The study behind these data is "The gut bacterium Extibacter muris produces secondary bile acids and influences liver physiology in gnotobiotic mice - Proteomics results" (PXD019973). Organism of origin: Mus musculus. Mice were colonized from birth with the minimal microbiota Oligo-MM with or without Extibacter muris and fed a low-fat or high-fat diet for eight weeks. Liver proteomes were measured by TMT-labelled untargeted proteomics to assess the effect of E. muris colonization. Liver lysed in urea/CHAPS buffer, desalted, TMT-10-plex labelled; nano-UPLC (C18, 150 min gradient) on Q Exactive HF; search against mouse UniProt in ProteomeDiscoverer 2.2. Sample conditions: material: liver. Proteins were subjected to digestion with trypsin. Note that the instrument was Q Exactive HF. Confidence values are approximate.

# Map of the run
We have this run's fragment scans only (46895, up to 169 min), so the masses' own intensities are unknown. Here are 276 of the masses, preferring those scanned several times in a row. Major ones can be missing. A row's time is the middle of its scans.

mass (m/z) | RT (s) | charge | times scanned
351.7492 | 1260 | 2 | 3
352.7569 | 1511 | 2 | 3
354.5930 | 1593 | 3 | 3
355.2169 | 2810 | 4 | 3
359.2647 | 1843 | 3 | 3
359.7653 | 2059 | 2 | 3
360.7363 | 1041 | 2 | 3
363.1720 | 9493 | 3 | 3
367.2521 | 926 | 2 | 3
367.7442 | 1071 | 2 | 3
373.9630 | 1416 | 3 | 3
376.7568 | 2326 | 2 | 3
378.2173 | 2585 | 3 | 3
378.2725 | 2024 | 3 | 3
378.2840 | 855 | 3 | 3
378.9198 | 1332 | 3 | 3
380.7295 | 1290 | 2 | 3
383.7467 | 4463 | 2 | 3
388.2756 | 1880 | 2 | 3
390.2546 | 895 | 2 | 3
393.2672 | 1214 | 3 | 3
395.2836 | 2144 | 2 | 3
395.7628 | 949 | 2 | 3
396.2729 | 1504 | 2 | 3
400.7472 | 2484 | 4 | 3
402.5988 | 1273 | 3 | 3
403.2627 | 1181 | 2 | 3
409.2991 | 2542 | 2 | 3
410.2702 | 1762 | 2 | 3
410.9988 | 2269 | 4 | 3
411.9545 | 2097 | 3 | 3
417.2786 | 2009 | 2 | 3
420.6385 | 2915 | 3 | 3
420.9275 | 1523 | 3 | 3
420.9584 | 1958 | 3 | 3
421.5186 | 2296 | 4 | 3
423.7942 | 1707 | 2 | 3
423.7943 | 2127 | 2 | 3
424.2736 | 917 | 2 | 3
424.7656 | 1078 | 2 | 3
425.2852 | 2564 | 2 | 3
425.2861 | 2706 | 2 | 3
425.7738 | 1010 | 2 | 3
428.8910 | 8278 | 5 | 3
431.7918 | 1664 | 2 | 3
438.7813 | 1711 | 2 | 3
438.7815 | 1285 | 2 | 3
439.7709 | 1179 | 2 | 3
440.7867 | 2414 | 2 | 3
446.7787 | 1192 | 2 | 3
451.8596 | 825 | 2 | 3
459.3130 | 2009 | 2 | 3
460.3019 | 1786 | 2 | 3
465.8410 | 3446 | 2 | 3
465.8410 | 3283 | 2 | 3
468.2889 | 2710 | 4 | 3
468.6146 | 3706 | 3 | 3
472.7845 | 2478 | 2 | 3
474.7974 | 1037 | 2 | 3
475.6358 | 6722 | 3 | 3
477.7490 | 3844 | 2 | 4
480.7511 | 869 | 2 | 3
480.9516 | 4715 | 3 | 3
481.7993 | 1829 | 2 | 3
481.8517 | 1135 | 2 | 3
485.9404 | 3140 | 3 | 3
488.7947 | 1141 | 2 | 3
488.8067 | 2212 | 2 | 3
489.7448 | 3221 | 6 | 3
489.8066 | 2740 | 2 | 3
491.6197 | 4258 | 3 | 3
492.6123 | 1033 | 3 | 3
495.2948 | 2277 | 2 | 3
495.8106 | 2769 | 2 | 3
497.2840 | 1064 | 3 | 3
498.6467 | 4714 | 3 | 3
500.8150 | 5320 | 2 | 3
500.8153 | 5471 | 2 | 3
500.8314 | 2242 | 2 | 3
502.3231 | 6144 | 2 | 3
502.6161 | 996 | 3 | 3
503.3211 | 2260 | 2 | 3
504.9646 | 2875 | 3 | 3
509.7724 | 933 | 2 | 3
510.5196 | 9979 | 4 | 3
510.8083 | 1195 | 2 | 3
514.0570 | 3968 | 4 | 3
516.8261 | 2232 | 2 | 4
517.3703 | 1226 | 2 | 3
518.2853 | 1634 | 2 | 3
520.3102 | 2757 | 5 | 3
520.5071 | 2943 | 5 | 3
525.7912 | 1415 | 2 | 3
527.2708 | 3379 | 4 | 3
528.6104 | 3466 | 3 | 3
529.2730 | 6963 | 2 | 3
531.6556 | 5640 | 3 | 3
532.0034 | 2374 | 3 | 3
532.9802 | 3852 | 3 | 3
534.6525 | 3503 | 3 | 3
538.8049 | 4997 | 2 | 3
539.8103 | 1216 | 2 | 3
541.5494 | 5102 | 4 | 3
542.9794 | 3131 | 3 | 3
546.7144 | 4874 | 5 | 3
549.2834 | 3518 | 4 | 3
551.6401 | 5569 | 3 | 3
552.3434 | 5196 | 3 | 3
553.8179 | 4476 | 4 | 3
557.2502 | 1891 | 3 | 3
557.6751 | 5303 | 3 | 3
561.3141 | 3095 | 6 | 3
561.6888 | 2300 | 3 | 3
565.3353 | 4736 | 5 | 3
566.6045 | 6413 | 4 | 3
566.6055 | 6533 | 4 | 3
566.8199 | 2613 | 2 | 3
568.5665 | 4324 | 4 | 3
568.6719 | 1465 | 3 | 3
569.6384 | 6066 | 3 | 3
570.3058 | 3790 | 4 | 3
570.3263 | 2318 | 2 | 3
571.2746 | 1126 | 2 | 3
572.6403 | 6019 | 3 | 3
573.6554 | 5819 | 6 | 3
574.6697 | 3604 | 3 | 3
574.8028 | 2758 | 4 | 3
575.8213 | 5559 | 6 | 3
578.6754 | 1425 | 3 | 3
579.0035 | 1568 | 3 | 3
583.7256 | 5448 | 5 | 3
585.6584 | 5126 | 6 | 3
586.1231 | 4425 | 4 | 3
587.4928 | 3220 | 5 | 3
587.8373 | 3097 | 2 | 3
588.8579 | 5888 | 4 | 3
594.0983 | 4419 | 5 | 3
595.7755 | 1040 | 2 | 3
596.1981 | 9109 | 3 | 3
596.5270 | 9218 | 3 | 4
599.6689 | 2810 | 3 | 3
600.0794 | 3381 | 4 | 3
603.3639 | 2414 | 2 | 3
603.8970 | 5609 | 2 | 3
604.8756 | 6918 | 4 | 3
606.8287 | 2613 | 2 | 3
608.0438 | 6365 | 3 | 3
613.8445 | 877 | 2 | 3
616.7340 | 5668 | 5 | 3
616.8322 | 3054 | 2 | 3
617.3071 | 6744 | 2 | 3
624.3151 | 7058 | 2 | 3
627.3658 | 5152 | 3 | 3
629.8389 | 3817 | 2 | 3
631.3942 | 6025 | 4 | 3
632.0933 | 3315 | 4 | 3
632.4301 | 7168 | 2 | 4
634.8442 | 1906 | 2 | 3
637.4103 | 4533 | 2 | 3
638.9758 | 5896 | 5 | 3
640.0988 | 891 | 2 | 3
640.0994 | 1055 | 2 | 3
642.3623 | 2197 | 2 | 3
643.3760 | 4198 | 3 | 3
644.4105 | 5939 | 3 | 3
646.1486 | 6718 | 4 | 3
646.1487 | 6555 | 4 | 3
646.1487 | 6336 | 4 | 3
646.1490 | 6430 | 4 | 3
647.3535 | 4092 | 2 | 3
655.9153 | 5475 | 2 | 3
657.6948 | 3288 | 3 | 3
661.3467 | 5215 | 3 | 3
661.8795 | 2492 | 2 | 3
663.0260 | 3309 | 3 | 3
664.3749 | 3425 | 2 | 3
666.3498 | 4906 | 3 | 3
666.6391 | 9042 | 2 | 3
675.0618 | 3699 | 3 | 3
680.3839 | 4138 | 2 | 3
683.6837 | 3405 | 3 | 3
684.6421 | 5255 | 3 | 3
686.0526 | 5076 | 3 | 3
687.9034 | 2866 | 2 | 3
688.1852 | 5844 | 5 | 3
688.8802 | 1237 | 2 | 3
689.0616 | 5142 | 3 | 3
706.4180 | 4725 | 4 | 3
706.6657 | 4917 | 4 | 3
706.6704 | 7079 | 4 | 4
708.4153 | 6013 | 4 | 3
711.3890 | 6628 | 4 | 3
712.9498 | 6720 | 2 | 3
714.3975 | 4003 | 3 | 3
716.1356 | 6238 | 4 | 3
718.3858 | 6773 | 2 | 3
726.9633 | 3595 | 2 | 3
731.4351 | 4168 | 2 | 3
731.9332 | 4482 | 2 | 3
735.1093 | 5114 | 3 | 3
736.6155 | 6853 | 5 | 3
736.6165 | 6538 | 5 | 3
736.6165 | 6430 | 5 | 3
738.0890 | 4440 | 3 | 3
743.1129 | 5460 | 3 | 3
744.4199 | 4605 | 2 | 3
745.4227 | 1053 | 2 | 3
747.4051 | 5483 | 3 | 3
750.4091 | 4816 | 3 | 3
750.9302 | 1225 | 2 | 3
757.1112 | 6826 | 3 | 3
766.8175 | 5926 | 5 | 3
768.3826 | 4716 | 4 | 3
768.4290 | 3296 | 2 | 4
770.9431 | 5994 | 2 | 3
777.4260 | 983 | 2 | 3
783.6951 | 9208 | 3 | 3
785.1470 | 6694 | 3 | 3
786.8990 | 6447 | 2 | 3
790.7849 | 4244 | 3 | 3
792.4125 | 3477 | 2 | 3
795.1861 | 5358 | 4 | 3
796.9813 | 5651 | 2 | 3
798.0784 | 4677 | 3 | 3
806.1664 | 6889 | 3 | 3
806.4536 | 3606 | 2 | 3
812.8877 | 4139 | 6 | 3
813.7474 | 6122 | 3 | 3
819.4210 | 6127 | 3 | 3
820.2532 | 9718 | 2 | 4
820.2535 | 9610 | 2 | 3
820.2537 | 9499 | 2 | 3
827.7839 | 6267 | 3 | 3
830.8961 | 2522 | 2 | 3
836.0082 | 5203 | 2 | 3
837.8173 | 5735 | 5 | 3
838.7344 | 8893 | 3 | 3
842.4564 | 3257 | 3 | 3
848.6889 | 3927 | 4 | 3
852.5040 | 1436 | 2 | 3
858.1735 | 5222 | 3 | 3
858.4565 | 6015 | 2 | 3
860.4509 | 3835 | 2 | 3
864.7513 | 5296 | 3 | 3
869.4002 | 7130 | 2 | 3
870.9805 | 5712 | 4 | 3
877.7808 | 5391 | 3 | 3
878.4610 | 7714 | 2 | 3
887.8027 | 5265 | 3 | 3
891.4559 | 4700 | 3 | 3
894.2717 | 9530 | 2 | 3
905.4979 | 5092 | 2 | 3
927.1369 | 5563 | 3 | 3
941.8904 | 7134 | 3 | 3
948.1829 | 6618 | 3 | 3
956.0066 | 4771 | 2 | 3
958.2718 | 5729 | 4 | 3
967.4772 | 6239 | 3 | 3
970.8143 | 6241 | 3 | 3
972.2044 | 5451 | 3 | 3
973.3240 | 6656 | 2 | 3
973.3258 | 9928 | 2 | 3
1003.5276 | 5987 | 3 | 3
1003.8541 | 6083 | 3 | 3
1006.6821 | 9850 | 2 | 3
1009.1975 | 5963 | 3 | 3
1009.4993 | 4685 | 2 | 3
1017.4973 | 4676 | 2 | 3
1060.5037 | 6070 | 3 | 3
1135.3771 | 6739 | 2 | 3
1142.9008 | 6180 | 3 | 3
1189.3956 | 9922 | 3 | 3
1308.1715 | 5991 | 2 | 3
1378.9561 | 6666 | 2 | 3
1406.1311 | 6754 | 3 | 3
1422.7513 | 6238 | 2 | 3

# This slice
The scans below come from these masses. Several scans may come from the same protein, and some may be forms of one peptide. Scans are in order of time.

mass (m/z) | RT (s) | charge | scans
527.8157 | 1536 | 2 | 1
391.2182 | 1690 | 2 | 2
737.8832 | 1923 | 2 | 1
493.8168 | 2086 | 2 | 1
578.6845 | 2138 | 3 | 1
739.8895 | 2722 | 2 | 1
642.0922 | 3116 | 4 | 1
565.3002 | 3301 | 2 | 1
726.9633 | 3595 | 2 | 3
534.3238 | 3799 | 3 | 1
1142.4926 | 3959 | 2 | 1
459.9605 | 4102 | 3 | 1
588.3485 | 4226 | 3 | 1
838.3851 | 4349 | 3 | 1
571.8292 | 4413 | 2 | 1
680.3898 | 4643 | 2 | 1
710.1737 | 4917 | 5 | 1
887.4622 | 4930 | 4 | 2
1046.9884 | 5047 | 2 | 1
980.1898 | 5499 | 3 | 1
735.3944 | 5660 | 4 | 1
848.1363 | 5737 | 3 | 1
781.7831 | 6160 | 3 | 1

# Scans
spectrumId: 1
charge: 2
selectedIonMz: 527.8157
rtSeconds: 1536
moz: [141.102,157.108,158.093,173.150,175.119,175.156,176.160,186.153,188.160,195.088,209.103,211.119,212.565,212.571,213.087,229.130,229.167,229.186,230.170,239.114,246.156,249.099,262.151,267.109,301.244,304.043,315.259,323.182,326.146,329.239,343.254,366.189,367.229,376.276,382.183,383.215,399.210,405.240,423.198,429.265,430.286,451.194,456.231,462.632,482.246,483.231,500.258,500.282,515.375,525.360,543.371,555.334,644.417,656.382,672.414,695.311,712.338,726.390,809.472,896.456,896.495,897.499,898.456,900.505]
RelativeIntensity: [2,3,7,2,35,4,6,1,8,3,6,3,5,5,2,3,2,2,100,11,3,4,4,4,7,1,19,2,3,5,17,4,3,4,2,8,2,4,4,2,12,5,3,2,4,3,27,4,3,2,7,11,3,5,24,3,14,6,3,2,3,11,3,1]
Peptide: [TMT6plex]-VTIEHAR, 0.99
Identified fragments:
175.119: y1
246.156: y2
383.215: y3
726.390: y6
329.239: b1
430.286: b2
543.371: b3
672.414: b4
809.472: b5
405.240: b5^2
157.108: y1-H2O
158.093: y1-NH3
229.130: y2-NH3
366.189: y3-NH3
525.360: b3-H2O
301.244: a1
515.375: a3
644.417: a4
230.170: intact tag
Likely interfering peptide: [TMT6plex]-IPDTHSR (2+, m/z 527.80): y2 262.151, y3 399.210, y4 500.258, b3 555.334, b4 656.382, y6 712.338

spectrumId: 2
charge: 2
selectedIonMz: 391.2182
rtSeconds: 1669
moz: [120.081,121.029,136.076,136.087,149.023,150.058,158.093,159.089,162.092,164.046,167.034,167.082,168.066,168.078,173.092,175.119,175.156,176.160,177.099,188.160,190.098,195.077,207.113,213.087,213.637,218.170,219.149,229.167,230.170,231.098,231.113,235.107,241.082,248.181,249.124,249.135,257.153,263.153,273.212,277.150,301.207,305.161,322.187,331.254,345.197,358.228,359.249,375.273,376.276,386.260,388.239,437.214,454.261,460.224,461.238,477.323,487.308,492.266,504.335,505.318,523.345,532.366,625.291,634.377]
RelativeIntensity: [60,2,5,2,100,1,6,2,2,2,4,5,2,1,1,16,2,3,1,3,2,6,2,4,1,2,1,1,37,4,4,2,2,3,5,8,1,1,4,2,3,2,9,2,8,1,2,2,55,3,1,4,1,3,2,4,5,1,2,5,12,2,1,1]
Peptide: not identified

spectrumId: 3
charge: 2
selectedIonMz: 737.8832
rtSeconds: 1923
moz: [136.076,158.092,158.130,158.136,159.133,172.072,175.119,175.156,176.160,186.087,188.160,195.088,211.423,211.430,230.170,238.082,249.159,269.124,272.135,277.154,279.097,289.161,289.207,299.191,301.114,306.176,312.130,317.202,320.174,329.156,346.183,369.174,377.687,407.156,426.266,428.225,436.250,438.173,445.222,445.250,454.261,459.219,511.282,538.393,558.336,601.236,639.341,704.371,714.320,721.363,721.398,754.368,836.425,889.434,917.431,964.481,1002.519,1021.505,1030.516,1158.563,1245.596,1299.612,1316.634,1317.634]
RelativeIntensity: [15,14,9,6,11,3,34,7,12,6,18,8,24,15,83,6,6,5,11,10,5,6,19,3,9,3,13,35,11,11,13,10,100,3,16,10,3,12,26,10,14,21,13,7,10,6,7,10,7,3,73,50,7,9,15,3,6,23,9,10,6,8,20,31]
Peptide: [TMT6plex]-SHGQDYLVGNR, 0.99
Identified fragments:
175.119: y1
289.161: y2
346.183: y3
445.250: y4
558.336: y5
721.398: y6
836.425: y7
964.481: y8
1021.505: y9
1158.563: y10
317.202: b1
454.261: b2
511.282: b3
639.341: b4
754.368: b5
377.687: b5^2
917.431: b6
459.219: b6^2
1030.516: b7
158.092: y1-NH3
272.135: y2-NH3
329.156: y3-NH3
428.225: y4-NH3
704.371: y6-NH3
436.250: b2-H2O
369.174: b5-NH3^2
289.207: a1
426.266: a2
889.434: a6
1002.519: a7
172.072: int GN
186.087: int GQ
195.088: int HG
249.159: int YL-CO
277.154: int YL
279.097: int DY
301.114: int GQD
407.156: int QDY
438.173: int HGQD
136.076: Y immonium
230.170: intact tag

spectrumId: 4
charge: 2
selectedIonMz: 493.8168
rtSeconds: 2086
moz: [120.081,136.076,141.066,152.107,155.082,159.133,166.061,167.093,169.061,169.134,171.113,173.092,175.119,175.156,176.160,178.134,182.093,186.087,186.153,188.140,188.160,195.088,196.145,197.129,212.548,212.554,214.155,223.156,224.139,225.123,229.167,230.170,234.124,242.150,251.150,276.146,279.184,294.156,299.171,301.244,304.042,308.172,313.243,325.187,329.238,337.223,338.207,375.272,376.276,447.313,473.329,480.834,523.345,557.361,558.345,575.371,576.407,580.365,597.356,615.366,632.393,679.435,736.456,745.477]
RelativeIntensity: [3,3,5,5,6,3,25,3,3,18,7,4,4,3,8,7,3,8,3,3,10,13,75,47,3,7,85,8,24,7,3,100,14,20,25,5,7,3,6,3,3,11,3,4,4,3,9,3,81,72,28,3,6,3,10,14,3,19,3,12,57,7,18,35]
Peptide: QILGQAK[TMT6plex], 0.90
Identified fragments:
376.276: y1
447.313: y2
575.371: y3
632.393: y4
745.477: y5
242.150: b2
557.361: y3-H2O
558.345: y3-NH3
615.366: y4-NH3
224.139: b2-H2O
225.123: b2-NH3
337.223: b3-H2O
338.207: b3-NH3
214.155: a2
171.113: int LG
186.087: int GQ
299.171: int LGQ
230.170: intact tag

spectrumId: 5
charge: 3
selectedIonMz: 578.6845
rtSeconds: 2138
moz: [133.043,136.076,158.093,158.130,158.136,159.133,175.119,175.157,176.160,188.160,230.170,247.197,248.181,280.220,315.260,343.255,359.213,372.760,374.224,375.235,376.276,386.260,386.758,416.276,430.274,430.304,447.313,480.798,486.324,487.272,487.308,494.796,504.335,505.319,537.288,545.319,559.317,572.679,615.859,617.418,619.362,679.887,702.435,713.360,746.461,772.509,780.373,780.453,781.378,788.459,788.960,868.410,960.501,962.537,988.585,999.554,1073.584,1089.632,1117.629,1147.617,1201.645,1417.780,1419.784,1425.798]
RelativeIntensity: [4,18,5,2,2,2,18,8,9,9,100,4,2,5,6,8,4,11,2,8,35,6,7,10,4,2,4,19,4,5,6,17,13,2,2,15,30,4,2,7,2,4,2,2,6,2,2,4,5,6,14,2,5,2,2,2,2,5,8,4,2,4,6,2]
Peptide: [TMT6plex]-K[TMT6plex]GQSEEIQK[TMT6plex], 0.99
Identified fragments:
376.276: y1
504.335: y2
617.418: y3
746.461: y4
962.537: y6
1147.617: y8
772.509: b3
386.758: b3^2
430.274: b4^2
988.585: b5
494.796: b5^2
1117.629: b6
559.317: b6^2
615.859: b7^2
679.887: b8^2
486.324: y2-H2O
487.308: y2-NH3
537.288: y7-NH3^2
1089.632: a6
572.679: precursor-H2O^3
230.170: intact tag

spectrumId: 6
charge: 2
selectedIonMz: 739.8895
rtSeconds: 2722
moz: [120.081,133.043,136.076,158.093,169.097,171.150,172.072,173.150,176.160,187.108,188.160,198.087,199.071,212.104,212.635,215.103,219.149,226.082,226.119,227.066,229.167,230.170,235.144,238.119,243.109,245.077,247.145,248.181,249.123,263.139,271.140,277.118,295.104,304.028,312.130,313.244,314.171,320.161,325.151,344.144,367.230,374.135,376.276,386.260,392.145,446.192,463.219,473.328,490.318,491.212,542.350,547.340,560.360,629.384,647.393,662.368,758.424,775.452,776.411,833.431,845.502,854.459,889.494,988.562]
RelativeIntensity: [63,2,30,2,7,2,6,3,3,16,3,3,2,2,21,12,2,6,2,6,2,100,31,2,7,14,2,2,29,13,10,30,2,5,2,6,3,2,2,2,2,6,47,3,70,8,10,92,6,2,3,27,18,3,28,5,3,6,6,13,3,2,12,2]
Peptide: FEDVVNQSSPK[TMT6plex], 0.99
Identified fragments:
376.276: y1
473.328: y2
560.360: y3
647.393: y4
775.452: y5
889.494: y6
988.562: y7
277.118: b2
392.145: b3
491.212: b4
542.350: y3-H2O
629.384: y4-H2O
758.424: y5-NH3
374.135: b3-H2O
249.123: a2
463.219: a4
187.108: int DV-CO
215.103: int DV
227.066: int ED-H2O
243.109: int NQ
245.077: int ED
314.171: int DVV
344.144: int EDV
120.081: F immonium
230.170: intact tag

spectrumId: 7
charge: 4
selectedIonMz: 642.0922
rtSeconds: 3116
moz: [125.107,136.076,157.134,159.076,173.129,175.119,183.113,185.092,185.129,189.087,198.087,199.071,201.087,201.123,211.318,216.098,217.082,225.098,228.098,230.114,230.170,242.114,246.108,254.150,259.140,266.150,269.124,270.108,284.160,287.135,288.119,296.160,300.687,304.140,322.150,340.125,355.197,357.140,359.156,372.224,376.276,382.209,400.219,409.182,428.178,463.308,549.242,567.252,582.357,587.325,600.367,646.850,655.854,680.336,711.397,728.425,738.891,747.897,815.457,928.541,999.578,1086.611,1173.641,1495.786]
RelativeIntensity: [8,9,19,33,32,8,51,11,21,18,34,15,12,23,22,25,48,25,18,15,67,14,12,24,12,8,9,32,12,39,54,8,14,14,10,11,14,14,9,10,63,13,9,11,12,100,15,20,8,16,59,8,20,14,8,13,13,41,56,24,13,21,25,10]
Peptide: LSASEALGSAALPSHSSAISQHSK[TMT6plex], 0.99
Identified fragments:
376.276: y1
463.308: y2
600.367: y3
300.687: y3^2
728.425: y4
815.457: y5
928.541: y6
999.578: y7
1086.611: y8
1173.641: y9
587.325: y9^2
655.854: y10^2
747.897: y12^2
201.123: b2
582.357: y3-H2O
711.397: y4-NH3
646.850: y10-H2O^2
738.891: y12-H2O^2
183.113: b2-H2O
254.150: b3-H2O
173.129: a2
157.134: int AL-CO
159.076: int SA
185.092: int PS
185.129: int AL
189.087: int SE-CO
198.087: int SQ-H2O
199.071: int SE-H2O
201.087: int EA
216.098: int SQ
217.082: int SE
225.098: int SH
228.098: int SAS-H2O
230.114: int SAA
246.108: int SAS
270.108: int ASE-H2O
287.135: int GSAA
288.119: int ASE
304.140: int PSH-H2O
322.150: int PSH
359.156: int ASEA
400.219: int AISQ
409.182: int PSHS
567.252: int PSHSSA
230.170: intact tag

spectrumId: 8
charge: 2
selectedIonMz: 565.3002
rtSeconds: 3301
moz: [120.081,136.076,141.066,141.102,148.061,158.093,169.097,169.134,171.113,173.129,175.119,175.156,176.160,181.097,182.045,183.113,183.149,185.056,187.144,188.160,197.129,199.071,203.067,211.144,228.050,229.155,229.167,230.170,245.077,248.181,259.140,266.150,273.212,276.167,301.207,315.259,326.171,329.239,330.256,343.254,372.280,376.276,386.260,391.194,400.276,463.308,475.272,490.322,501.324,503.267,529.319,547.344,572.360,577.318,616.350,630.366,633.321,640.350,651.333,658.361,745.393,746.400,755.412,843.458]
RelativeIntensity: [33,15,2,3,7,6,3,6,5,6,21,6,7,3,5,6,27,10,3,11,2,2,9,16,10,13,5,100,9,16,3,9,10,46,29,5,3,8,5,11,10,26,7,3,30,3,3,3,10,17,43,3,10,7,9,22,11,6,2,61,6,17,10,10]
Peptide: [TMT6plex]-AVEEPLNE, 0.95
Identified fragments:
148.061: y1
301.207: b1
400.276: b2
529.319: b3
658.361: b4
755.412: b5
245.077: y2-NH3
640.350: b4-H2O
273.212: a1
372.280: a2
501.324: a3
630.366: a4
230.170: intact tag

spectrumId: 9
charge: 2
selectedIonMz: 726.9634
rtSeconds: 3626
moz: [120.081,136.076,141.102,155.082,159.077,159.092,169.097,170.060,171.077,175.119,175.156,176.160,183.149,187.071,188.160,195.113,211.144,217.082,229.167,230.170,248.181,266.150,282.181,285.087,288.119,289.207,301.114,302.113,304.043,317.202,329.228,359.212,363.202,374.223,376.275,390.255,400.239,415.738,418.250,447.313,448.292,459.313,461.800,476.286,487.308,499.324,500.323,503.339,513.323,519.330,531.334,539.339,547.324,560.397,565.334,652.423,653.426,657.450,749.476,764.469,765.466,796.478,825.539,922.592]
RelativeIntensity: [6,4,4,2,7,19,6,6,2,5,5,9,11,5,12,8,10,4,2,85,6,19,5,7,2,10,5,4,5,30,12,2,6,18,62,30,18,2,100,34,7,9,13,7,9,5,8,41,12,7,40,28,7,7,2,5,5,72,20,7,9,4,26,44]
Peptide: [TMT6plex]-STIPPAPLAK[TMT6plex], 0.99
Identified fragments:
376.275: y1
447.313: y2
560.397: y3
657.450: y4
825.539: y6
922.592: y7
461.800: y7^2
317.202: b1
418.250: b2
531.334: b3
796.478: b6
400.239: b2-H2O
513.323: b3-H2O
289.207: a1
390.255: a2
503.339: a3
141.102: int PA-CO
169.097: int PA
183.149: int IP-CO
195.113: int PP
211.144: int IP
266.150: int PPA
282.181: int APL
363.202: int PPAP
476.286: int PPAPL
547.324: int PPAPLA
230.170: intact tag

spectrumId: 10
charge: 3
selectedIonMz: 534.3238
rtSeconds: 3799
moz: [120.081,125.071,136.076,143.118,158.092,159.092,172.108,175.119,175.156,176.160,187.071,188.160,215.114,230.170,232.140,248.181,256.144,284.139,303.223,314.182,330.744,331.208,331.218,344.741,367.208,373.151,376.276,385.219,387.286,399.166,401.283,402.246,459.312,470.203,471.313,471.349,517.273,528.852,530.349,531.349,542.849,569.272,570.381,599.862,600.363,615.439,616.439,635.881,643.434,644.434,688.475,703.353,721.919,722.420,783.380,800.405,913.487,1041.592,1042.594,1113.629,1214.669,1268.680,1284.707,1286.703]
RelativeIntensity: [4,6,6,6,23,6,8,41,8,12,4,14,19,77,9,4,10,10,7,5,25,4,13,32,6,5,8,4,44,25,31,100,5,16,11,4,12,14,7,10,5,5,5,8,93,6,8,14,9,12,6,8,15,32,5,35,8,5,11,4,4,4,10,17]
Peptide: [TMT6plex]-TK[TMT6plex]LPWDAVGR, 0.99
Identified fragments:
175.119: y1
232.140: y2
331.208: y3
402.246: y4
517.273: y5
703.353: y6
800.405: y7
913.487: y8
331.218: b1
688.475: b2
344.741: b2^2
401.283: b3^2
542.849: b5^2
600.363: b6^2
635.881: b7^2
158.092: y1-NH3
215.114: y2-NH3
314.182: y3-NH3
385.219: y4-NH3
783.380: y7-NH3
303.223: a1
187.071: int DA
256.144: int PW-CO
284.139: int PW
373.151: int WDA
399.166: int PWD
470.203: int PWDA
471.349: int K[TMT6plex]L
569.272: int PWDAV
159.092: W immonium
230.170: intact tag

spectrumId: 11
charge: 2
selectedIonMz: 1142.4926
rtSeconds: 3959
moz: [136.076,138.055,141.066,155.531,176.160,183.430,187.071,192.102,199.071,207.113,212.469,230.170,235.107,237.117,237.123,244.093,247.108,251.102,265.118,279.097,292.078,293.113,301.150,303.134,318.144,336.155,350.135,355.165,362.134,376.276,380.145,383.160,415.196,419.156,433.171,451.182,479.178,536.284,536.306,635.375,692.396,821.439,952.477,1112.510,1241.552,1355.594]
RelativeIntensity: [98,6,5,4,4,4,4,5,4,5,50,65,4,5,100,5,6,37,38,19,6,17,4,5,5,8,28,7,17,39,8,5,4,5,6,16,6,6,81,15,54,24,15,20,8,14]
Peptide: TYADYESVNEC[Carbamidomethyl]MEGVC[Carbamidomethyl]K[TMT6plex], 0.99
Identified fragments:
376.276: y1
536.306: y2
635.375: y3
692.396: y4
821.439: y5
952.477: y6
1112.510: y7
1241.552: y8
1355.594: y9
265.118: b2
336.155: b3
451.182: b4
247.108: b2-H2O
318.144: b3-H2O
433.171: b4-H2O
237.123: a2
187.071: int AD
207.113: int YA-CO
235.107: int YA
244.093: int NE
251.102: int DY-CO
279.097: int DY
292.078: int C[Carbamidomethyl]M
293.113: int YE
301.150: int SVN
350.135: int YAD
362.134: int YES-H2O
380.145: int YES
479.178: int ADYE
136.076: Y immonium
230.170: intact tag

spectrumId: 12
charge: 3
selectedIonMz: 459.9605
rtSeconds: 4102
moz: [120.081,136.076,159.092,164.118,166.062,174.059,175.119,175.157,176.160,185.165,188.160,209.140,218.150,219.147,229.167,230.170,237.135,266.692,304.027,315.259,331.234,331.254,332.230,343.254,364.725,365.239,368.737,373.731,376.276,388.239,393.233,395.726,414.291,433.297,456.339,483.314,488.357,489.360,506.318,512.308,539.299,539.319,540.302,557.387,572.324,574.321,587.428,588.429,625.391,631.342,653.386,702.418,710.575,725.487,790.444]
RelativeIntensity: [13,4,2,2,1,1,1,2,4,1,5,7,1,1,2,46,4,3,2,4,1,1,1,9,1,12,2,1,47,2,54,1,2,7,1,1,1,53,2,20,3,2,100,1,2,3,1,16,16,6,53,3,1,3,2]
Peptide: [TMT6plex]-YFIHVLK[TMT6plex], 0.99
Identified fragments:
376.276: y1
489.360: y2
588.429: y3
725.487: y4
393.233: b1
540.302: b2
653.386: b3
790.444: b4
395.726: b4^2
365.239: a1
512.308: a2
625.391: a3
209.140: int HV-CO
237.135: int HV
120.081: F immonium
136.076: Y immonium
230.170: intact tag

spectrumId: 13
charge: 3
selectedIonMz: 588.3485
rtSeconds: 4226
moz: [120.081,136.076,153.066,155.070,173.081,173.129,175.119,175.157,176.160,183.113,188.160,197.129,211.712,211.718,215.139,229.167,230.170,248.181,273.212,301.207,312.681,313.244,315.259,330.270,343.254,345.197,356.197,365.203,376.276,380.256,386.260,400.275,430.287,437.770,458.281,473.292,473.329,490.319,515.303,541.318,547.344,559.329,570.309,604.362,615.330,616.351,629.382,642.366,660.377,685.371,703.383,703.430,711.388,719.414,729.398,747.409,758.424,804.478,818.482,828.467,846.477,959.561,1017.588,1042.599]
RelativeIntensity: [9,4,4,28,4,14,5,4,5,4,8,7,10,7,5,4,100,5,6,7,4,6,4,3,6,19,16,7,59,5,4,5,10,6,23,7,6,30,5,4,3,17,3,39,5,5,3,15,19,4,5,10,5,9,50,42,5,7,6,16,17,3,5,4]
Peptide: [TMT6plex]-DITTSVLTVNNK[TMT6plex], 0.99
Identified fragments:
376.276: y1
490.319: y2
604.362: y3
703.430: y4
804.478: y5
345.197: b1
458.281: b2
559.329: b3
660.377: b4
747.409: b5
846.477: b6
959.561: b7
473.292: y2-NH3
541.318: b3-H2O
642.366: b4-H2O
729.398: b5-H2O
828.467: b6-H2O
1042.599: b8-H2O
430.287: a2
719.414: a5
818.482: a6
197.129: int IT-H2O
215.139: int IT
230.170: intact tag

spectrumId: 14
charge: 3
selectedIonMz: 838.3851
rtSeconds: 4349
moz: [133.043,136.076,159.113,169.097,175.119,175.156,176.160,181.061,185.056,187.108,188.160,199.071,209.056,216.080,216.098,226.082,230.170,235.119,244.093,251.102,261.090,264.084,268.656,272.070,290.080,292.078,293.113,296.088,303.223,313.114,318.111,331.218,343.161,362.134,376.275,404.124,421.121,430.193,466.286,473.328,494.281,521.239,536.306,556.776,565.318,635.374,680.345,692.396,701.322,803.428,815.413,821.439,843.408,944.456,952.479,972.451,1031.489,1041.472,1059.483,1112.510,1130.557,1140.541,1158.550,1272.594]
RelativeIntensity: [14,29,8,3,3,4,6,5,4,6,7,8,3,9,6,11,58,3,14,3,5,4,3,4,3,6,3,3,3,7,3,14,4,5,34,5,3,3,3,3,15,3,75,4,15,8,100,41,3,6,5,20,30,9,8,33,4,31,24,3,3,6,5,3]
Against scan 11, the neutral mass is about 229.16 Da heavier. Shared peaks include that scan's y1, y2, y3, y4, y5, y6 and y7. Moved by the same mass: scan 11's b2 to 494.281, b3 to 565.318, b4 to 680.345.
Peptide: [TMT6plex]-TYADYESVNEC[Carbamidomethyl]MEGVC[Carbamidomethyl]K[TMT6plex], 0.99
Identified fragments:
376.275: y1
536.306: y2
268.656: y2^2
635.374: y3
692.396: y4
821.439: y5
952.479: y6
1112.510: y7
331.218: b1
494.281: b2
565.318: b3
680.345: b4
843.408: b5
972.451: b6
1059.483: b7
1158.550: b8
1272.594: b9
803.428: y5-H2O
1041.472: b7-H2O
1140.541: b8-H2O
303.223: a1
466.286: a2
815.413: a5
944.456: a6
1031.489: a7
1130.557: a8
159.113: int SV-CO
169.097: int SV-H2O
187.108: int SV
216.098: int NE-CO
226.082: int NE-H2O
244.093: int NE
261.090: int ME
264.084: int C[Carbamidomethyl]M-CO
272.070: int EC[Carbamidomethyl]-H2O
290.080: int EC[Carbamidomethyl]
292.078: int C[Carbamidomethyl]M
293.113: int YE
318.111: int MEG
343.161: int VNE
404.124: int NEC[Carbamidomethyl]
421.121: int EC[Carbamidomethyl]M
430.193: int ESVN
133.043: C(cam) immonium
136.076: Y immonium
230.170: intact tag

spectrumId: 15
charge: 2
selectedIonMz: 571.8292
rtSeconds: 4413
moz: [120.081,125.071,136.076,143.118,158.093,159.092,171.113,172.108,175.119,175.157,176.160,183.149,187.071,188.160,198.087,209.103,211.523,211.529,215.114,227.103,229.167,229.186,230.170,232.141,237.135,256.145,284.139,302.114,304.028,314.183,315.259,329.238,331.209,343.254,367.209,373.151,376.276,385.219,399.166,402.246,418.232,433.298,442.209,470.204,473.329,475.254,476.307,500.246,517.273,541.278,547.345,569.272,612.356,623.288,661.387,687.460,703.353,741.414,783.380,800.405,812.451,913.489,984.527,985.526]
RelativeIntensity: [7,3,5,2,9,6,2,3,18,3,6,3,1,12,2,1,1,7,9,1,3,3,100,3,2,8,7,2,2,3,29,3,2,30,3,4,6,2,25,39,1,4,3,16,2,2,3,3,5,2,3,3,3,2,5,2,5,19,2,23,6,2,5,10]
Compared with scan 10, the neutral mass is about 458.31 Da lighter. The peaks in common include scan 10's y1, y2, y3, y4, y5, y6 and y7.
Peptide: [TMT6plex]-LPWDAVGR, 0.99
Identified fragments:
175.119: y1
232.141: y2
331.209: y3
402.246: y4
517.273: y5
703.353: y6
800.405: y7
343.254: b1
741.414: b4
812.451: b5
158.093: y1-NH3
215.114: y2-NH3
314.183: y3-NH3
385.219: y4-NH3
500.246: y5-NH3
783.380: y7-NH3
315.259: a1
143.118: int AV-CO
171.113: int AV
187.071: int DA
256.145: int PW-CO
284.139: int PW
302.114: int WD
373.151: int WDA
399.166: int PWD
470.204: int PWDA
569.272: int PWDAV
159.092: W immonium
230.170: intact tag

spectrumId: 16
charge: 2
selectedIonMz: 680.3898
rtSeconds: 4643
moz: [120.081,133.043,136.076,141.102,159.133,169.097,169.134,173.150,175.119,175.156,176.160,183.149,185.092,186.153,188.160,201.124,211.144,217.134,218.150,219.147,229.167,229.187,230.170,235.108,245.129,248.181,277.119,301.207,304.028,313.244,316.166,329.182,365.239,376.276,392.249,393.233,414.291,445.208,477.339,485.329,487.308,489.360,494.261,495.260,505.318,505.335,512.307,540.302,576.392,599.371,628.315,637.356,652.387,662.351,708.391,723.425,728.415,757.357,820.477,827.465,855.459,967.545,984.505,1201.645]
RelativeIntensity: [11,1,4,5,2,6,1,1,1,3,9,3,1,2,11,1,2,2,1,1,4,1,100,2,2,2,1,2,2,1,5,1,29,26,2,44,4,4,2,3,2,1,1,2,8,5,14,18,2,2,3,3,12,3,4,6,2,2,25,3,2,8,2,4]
Peptide: [TMT6plex]-YFPAFEK[TMT6plex], 0.99
Identified fragments:
376.276: y1
505.318: y2
652.387: y3
723.425: y4
820.477: y5
967.545: y6
393.233: b1
540.302: b2
637.356: b3
708.391: b4
855.459: b5
984.505: b6
487.308: y2-H2O
365.239: a1
512.307: a2
827.465: a5
141.102: int PA-CO
169.097: int PA
217.134: int FP-CO
245.129: int FP
277.119: int FE
316.166: int FPA
445.208: int PAFE
120.081: F immonium
136.076: Y immonium
230.170: intact tag

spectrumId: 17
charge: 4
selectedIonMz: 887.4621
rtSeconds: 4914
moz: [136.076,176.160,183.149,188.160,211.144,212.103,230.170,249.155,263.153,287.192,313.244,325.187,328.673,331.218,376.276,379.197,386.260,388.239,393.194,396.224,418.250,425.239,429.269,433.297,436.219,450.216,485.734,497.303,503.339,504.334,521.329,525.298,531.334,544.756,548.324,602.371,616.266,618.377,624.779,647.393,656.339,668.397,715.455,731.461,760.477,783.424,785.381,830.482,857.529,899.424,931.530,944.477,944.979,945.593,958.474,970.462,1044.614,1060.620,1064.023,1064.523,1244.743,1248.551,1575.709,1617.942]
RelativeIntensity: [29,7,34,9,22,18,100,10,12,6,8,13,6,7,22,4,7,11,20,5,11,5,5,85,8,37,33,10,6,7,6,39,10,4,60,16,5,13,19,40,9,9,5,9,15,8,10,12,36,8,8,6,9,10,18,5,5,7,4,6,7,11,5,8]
Peptide: [TMT6plex]-GTHMENAYDFYK[TMT6plex]PNLASEYPLVDGK[TMT6plex], 0.99
Identified fragments:
376.276: y1
433.297: y2
548.324: y3
647.393: y4
760.477: y5
857.529: y6
429.269: y6^2
287.192: b1
388.239: b2
525.298: b3
263.153: b3^2
656.339: b4
328.673: b4^2
785.381: b5
393.194: b5^2
899.424: b6
450.216: b6^2
970.462: b7
485.734: b7^2
1248.551: b9
624.779: b9^2
958.474: b12^2
1064.023: b14^2
616.266: b9-NH3^2
497.303: a3
183.149: int PL-CO
211.144: int PL
212.103: int PN
325.187: int PNL
396.224: int PNLA
425.239: int PLVD
521.329: int YK[TMT6plex]
618.377: int YK[TMT6plex]P
668.397: int FYK[TMT6plex]
783.424: int DFYK[TMT6plex]
136.076: Y immonium
230.170: intact tag
1064.523: b14^2 iso1

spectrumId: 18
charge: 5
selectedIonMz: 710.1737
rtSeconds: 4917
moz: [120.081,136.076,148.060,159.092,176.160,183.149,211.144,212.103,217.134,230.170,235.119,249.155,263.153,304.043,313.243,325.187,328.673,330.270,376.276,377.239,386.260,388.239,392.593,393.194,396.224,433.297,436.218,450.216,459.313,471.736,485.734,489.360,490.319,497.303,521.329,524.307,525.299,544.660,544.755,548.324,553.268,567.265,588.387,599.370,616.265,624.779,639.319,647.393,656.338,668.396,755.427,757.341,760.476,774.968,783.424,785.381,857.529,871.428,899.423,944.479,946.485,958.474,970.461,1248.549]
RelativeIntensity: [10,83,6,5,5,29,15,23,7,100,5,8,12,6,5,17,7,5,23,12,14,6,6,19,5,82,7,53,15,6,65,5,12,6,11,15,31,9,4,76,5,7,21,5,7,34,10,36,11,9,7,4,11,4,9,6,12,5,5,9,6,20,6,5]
The same neutral mass as scan 17, at another charge and at about the same time. The peaks in common include scan 17's b9^2, b12^2, y1, y2, y3, y4, y5 and y6.
Peptide: [TMT6plex]-GTHMENAYDFYK[TMT6plex]PNLASEYPLVDGK[TMT6plex], 0.90
Identified fragments:
376.276: y1
433.297: y2
548.324: y3
647.393: y4
760.476: y5
857.529: y6
388.239: b2
525.299: b3
263.153: b3^2
656.338: b4
328.673: b4^2
785.381: b5
393.194: b5^2
899.423: b6
450.216: b6^2
970.461: b7
485.734: b7^2
567.265: b8^2
1248.549: b9
624.779: b9^2
958.474: b12^2
639.319: b12^3
616.265: b9-NH3^2
497.303: a3
871.428: a6
183.149: int PL-CO
211.144: int PL
212.103: int PN
325.187: int PNL
396.224: int PNLA
521.329: int YK[TMT6plex]
668.396: int FYK[TMT6plex]
783.424: int DFYK[TMT6plex]
120.081: F immonium
136.076: Y immonium
230.170: intact tag

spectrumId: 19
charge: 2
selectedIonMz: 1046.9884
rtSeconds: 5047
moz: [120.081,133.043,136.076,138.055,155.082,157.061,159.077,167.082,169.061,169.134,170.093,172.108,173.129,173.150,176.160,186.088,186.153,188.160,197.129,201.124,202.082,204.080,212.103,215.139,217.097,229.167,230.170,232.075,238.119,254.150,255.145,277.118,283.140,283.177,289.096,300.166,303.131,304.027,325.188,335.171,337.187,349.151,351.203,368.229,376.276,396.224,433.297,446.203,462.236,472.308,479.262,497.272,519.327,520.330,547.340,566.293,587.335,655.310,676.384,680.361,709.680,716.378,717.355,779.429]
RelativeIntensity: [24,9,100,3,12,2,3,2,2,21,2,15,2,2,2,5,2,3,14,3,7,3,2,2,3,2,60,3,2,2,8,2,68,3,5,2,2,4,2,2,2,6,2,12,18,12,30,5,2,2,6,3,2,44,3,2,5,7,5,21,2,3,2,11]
Peptide: unknown

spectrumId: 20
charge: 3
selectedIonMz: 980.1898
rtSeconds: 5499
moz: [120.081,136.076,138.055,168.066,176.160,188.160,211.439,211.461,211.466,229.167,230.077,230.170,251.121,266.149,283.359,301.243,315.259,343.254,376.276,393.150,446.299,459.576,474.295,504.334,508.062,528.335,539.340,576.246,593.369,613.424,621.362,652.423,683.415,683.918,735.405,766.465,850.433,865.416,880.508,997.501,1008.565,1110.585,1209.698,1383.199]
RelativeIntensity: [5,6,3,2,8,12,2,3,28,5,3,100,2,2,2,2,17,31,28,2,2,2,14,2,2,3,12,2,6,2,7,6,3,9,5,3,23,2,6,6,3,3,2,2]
Peptide: [TMT6plex]-LMFNDFLSSSSDK[TMT6plex]QNNLYK[TMT6plex], 0.99
Identified fragments:
376.276: y1
539.340: y2
652.423: y3
766.465: y4
880.508: y5
1008.565: y6
683.415: y7^2
343.254: b1
474.295: b2
621.362: b3
735.405: b4
850.433: b5
997.501: b6
1110.585: b7
315.259: a1
446.299: a2
593.369: a3
230.077: int ND
120.081: F immonium
136.076: Y immonium
230.170: intact tag

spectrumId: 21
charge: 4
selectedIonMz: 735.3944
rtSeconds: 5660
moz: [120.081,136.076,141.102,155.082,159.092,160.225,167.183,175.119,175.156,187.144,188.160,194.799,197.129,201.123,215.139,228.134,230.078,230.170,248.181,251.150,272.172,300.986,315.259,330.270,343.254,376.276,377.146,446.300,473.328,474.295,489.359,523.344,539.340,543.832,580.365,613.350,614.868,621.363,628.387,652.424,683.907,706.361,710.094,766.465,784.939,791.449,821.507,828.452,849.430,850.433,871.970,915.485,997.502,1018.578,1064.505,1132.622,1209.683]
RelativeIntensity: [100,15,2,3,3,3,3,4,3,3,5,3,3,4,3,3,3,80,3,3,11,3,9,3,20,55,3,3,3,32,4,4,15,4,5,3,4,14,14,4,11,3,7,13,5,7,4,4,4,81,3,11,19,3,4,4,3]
Same neutral mass as scan 20, in a different charge state, but 3 min later. Recurring here: scan 20's b2, b3, b5, b6, y1, y2, y3 and y4.
Peptide: [TMT6plex]-LMFNDFLSSSSDK[TMT6plex]QNNLYK[TMT6plex], 0.99
Identified fragments:
376.276: y1
539.340: y2
652.424: y3
766.465: y4
343.254: b1
474.295: b2
621.363: b3
850.433: b5
997.502: b6
315.259: a1
446.300: a2
201.123: int LS
228.134: int NL
230.078: int ND
377.146: int FND
120.081: F immonium
136.076: Y immonium
230.170: intact tag

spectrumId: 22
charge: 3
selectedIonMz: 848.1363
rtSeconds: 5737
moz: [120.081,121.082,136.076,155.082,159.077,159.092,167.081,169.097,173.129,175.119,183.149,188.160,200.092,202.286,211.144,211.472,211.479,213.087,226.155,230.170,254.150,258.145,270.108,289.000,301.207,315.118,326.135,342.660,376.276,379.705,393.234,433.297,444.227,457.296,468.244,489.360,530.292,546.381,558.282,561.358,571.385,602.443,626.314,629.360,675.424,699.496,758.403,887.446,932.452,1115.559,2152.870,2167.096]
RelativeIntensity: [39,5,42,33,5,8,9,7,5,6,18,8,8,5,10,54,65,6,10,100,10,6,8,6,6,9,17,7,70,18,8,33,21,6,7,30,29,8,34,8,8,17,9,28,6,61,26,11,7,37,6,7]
Peptide: [TMT6plex]-YHVEELDPGVVDNFPLLK[TMT6plex], 0.99
Identified fragments:
376.276: y1
489.360: y2
602.443: y3
699.496: y4
393.234: b1
530.292: b2
629.360: b3
758.403: b4
379.705: b4^2
887.446: b5
444.227: b5^2
1115.559: b7
558.282: b7^2
626.314: b9-H2O^2
155.082: int PG
183.149: int PL-CO
211.144: int PL
213.087: int DP
254.150: int PGV
270.108: int DPG
468.244: int PGVVD
120.081: F immonium
136.076: Y immonium
230.170: intact tag

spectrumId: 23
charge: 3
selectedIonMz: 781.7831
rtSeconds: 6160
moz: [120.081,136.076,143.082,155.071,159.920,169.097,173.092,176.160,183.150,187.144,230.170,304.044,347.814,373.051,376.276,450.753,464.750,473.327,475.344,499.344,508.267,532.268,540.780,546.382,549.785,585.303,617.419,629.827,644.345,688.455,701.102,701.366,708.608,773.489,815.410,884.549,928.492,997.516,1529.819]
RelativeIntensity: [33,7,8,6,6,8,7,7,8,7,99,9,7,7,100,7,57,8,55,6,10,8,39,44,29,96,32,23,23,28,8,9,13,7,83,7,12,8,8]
Peptide: [TMT6plex]-DIGEGNLSTAAAAALAAAAVK[TMT6plex], 0.90
Identified fragments:
376.276: y1
475.344: y2
546.382: y3
617.419: y4
688.455: y5
644.345: b4
701.366: b5
815.410: b6
928.492: b7
997.516: b8-H2O
143.082: int AA
173.092: int TA
230.170: intact tag

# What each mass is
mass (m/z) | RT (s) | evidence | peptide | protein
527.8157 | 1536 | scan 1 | [TMT6plex]-VTIEHAR | Srsf5
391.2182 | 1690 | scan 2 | unassigned | -
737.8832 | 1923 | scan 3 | [TMT6plex]-SHGQDYLVGNR | Gsta3 (or a close relative)
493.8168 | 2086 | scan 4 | QILGQAK[TMT6plex] | Ndufa4
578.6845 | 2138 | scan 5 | [TMT6plex]-K[TMT6plex]GQSEEIQK[TMT6plex] | Rpl24
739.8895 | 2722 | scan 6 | FEDVVNQSSPK[TMT6plex] | Tial1
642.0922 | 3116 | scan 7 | LSASEALGSAALPSHSSAISQHSK[TMT6plex] | Kgd4
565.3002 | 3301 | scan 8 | [TMT6plex]-AVEEPLNE | Cd47
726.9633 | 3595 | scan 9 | [TMT6plex]-STIPPAPLAK[TMT6plex] | Hmgcs2
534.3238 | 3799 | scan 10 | [TMT6plex]-TK[TMT6plex]LPWDAVGR | Hmgcs2
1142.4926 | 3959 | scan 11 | TYADYESVNEC[Carbamidomethyl]MEGVC[Carbamidomethyl]K[TMT6plex] | Erh
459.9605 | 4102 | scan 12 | [TMT6plex]-YFIHVLK[TMT6plex] | Gnmt
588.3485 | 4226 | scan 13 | [TMT6plex]-DITTSVLTVNNK[TMT6plex] | Gnmt
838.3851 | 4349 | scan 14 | [TMT6plex]-TYADYESVNEC[Carbamidomethyl]MEGVC[Carbamidomethyl]K[TMT6plex] | Erh
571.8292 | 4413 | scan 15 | [TMT6plex]-LPWDAVGR | Hmgcs2
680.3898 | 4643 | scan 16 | [TMT6plex]-YFPAFEK[TMT6plex] | Gsta3
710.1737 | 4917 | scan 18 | [TMT6plex]-GTHMENAYDFYK[TMT6plex]PNLASEYPLVDGK[TMT6plex] | Hmgcs2
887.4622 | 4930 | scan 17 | [TMT6plex]-GTHMENAYDFYK[TMT6plex]PNLASEYPLVDGK[TMT6plex] | Hmgcs2
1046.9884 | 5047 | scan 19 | unassigned | -
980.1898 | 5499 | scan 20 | [TMT6plex]-LMFNDFLSSSSDK[TMT6plex]QNNLYK[TMT6plex] | Hmgcs2
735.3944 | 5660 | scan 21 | [TMT6plex]-LMFNDFLSSSSDK[TMT6plex]QNNLYK[TMT6plex] | Hmgcs2
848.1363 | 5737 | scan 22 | [TMT6plex]-YHVEELDPGVVDNFPLLK[TMT6plex] | Gsta3
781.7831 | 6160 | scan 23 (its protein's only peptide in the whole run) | [TMT6plex]-DIGEGNLSTAAAAALAAAAVK[TMT6plex] | Smarcc2 (rests on one peptide)

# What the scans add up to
- Scans 3, 16 and 22: 3 peptides of Glutathione S-transferase A3 (Gsta3, P30115). These scans cover residues 132-138, 142-152 and 165-182 of its 221 residues. 1 of the peptides could also come from a close relative.
- Scans 9, 10, 15, 17, 18, 20 and 21: 5 peptides of Hydroxymethylglutaryl-CoA synthase, mitochondrial (Hmgcs2, P54869). These scans cover residues 37-46, 117-126, 232-256 and 315-333 of its 508 residues.
- Scans 12 and 13: 2 peptides of Glycine N-methyltransferase (Gnmt, Q9QXF8). These scans cover residues 202-213 and 284-290 of its 293 residues.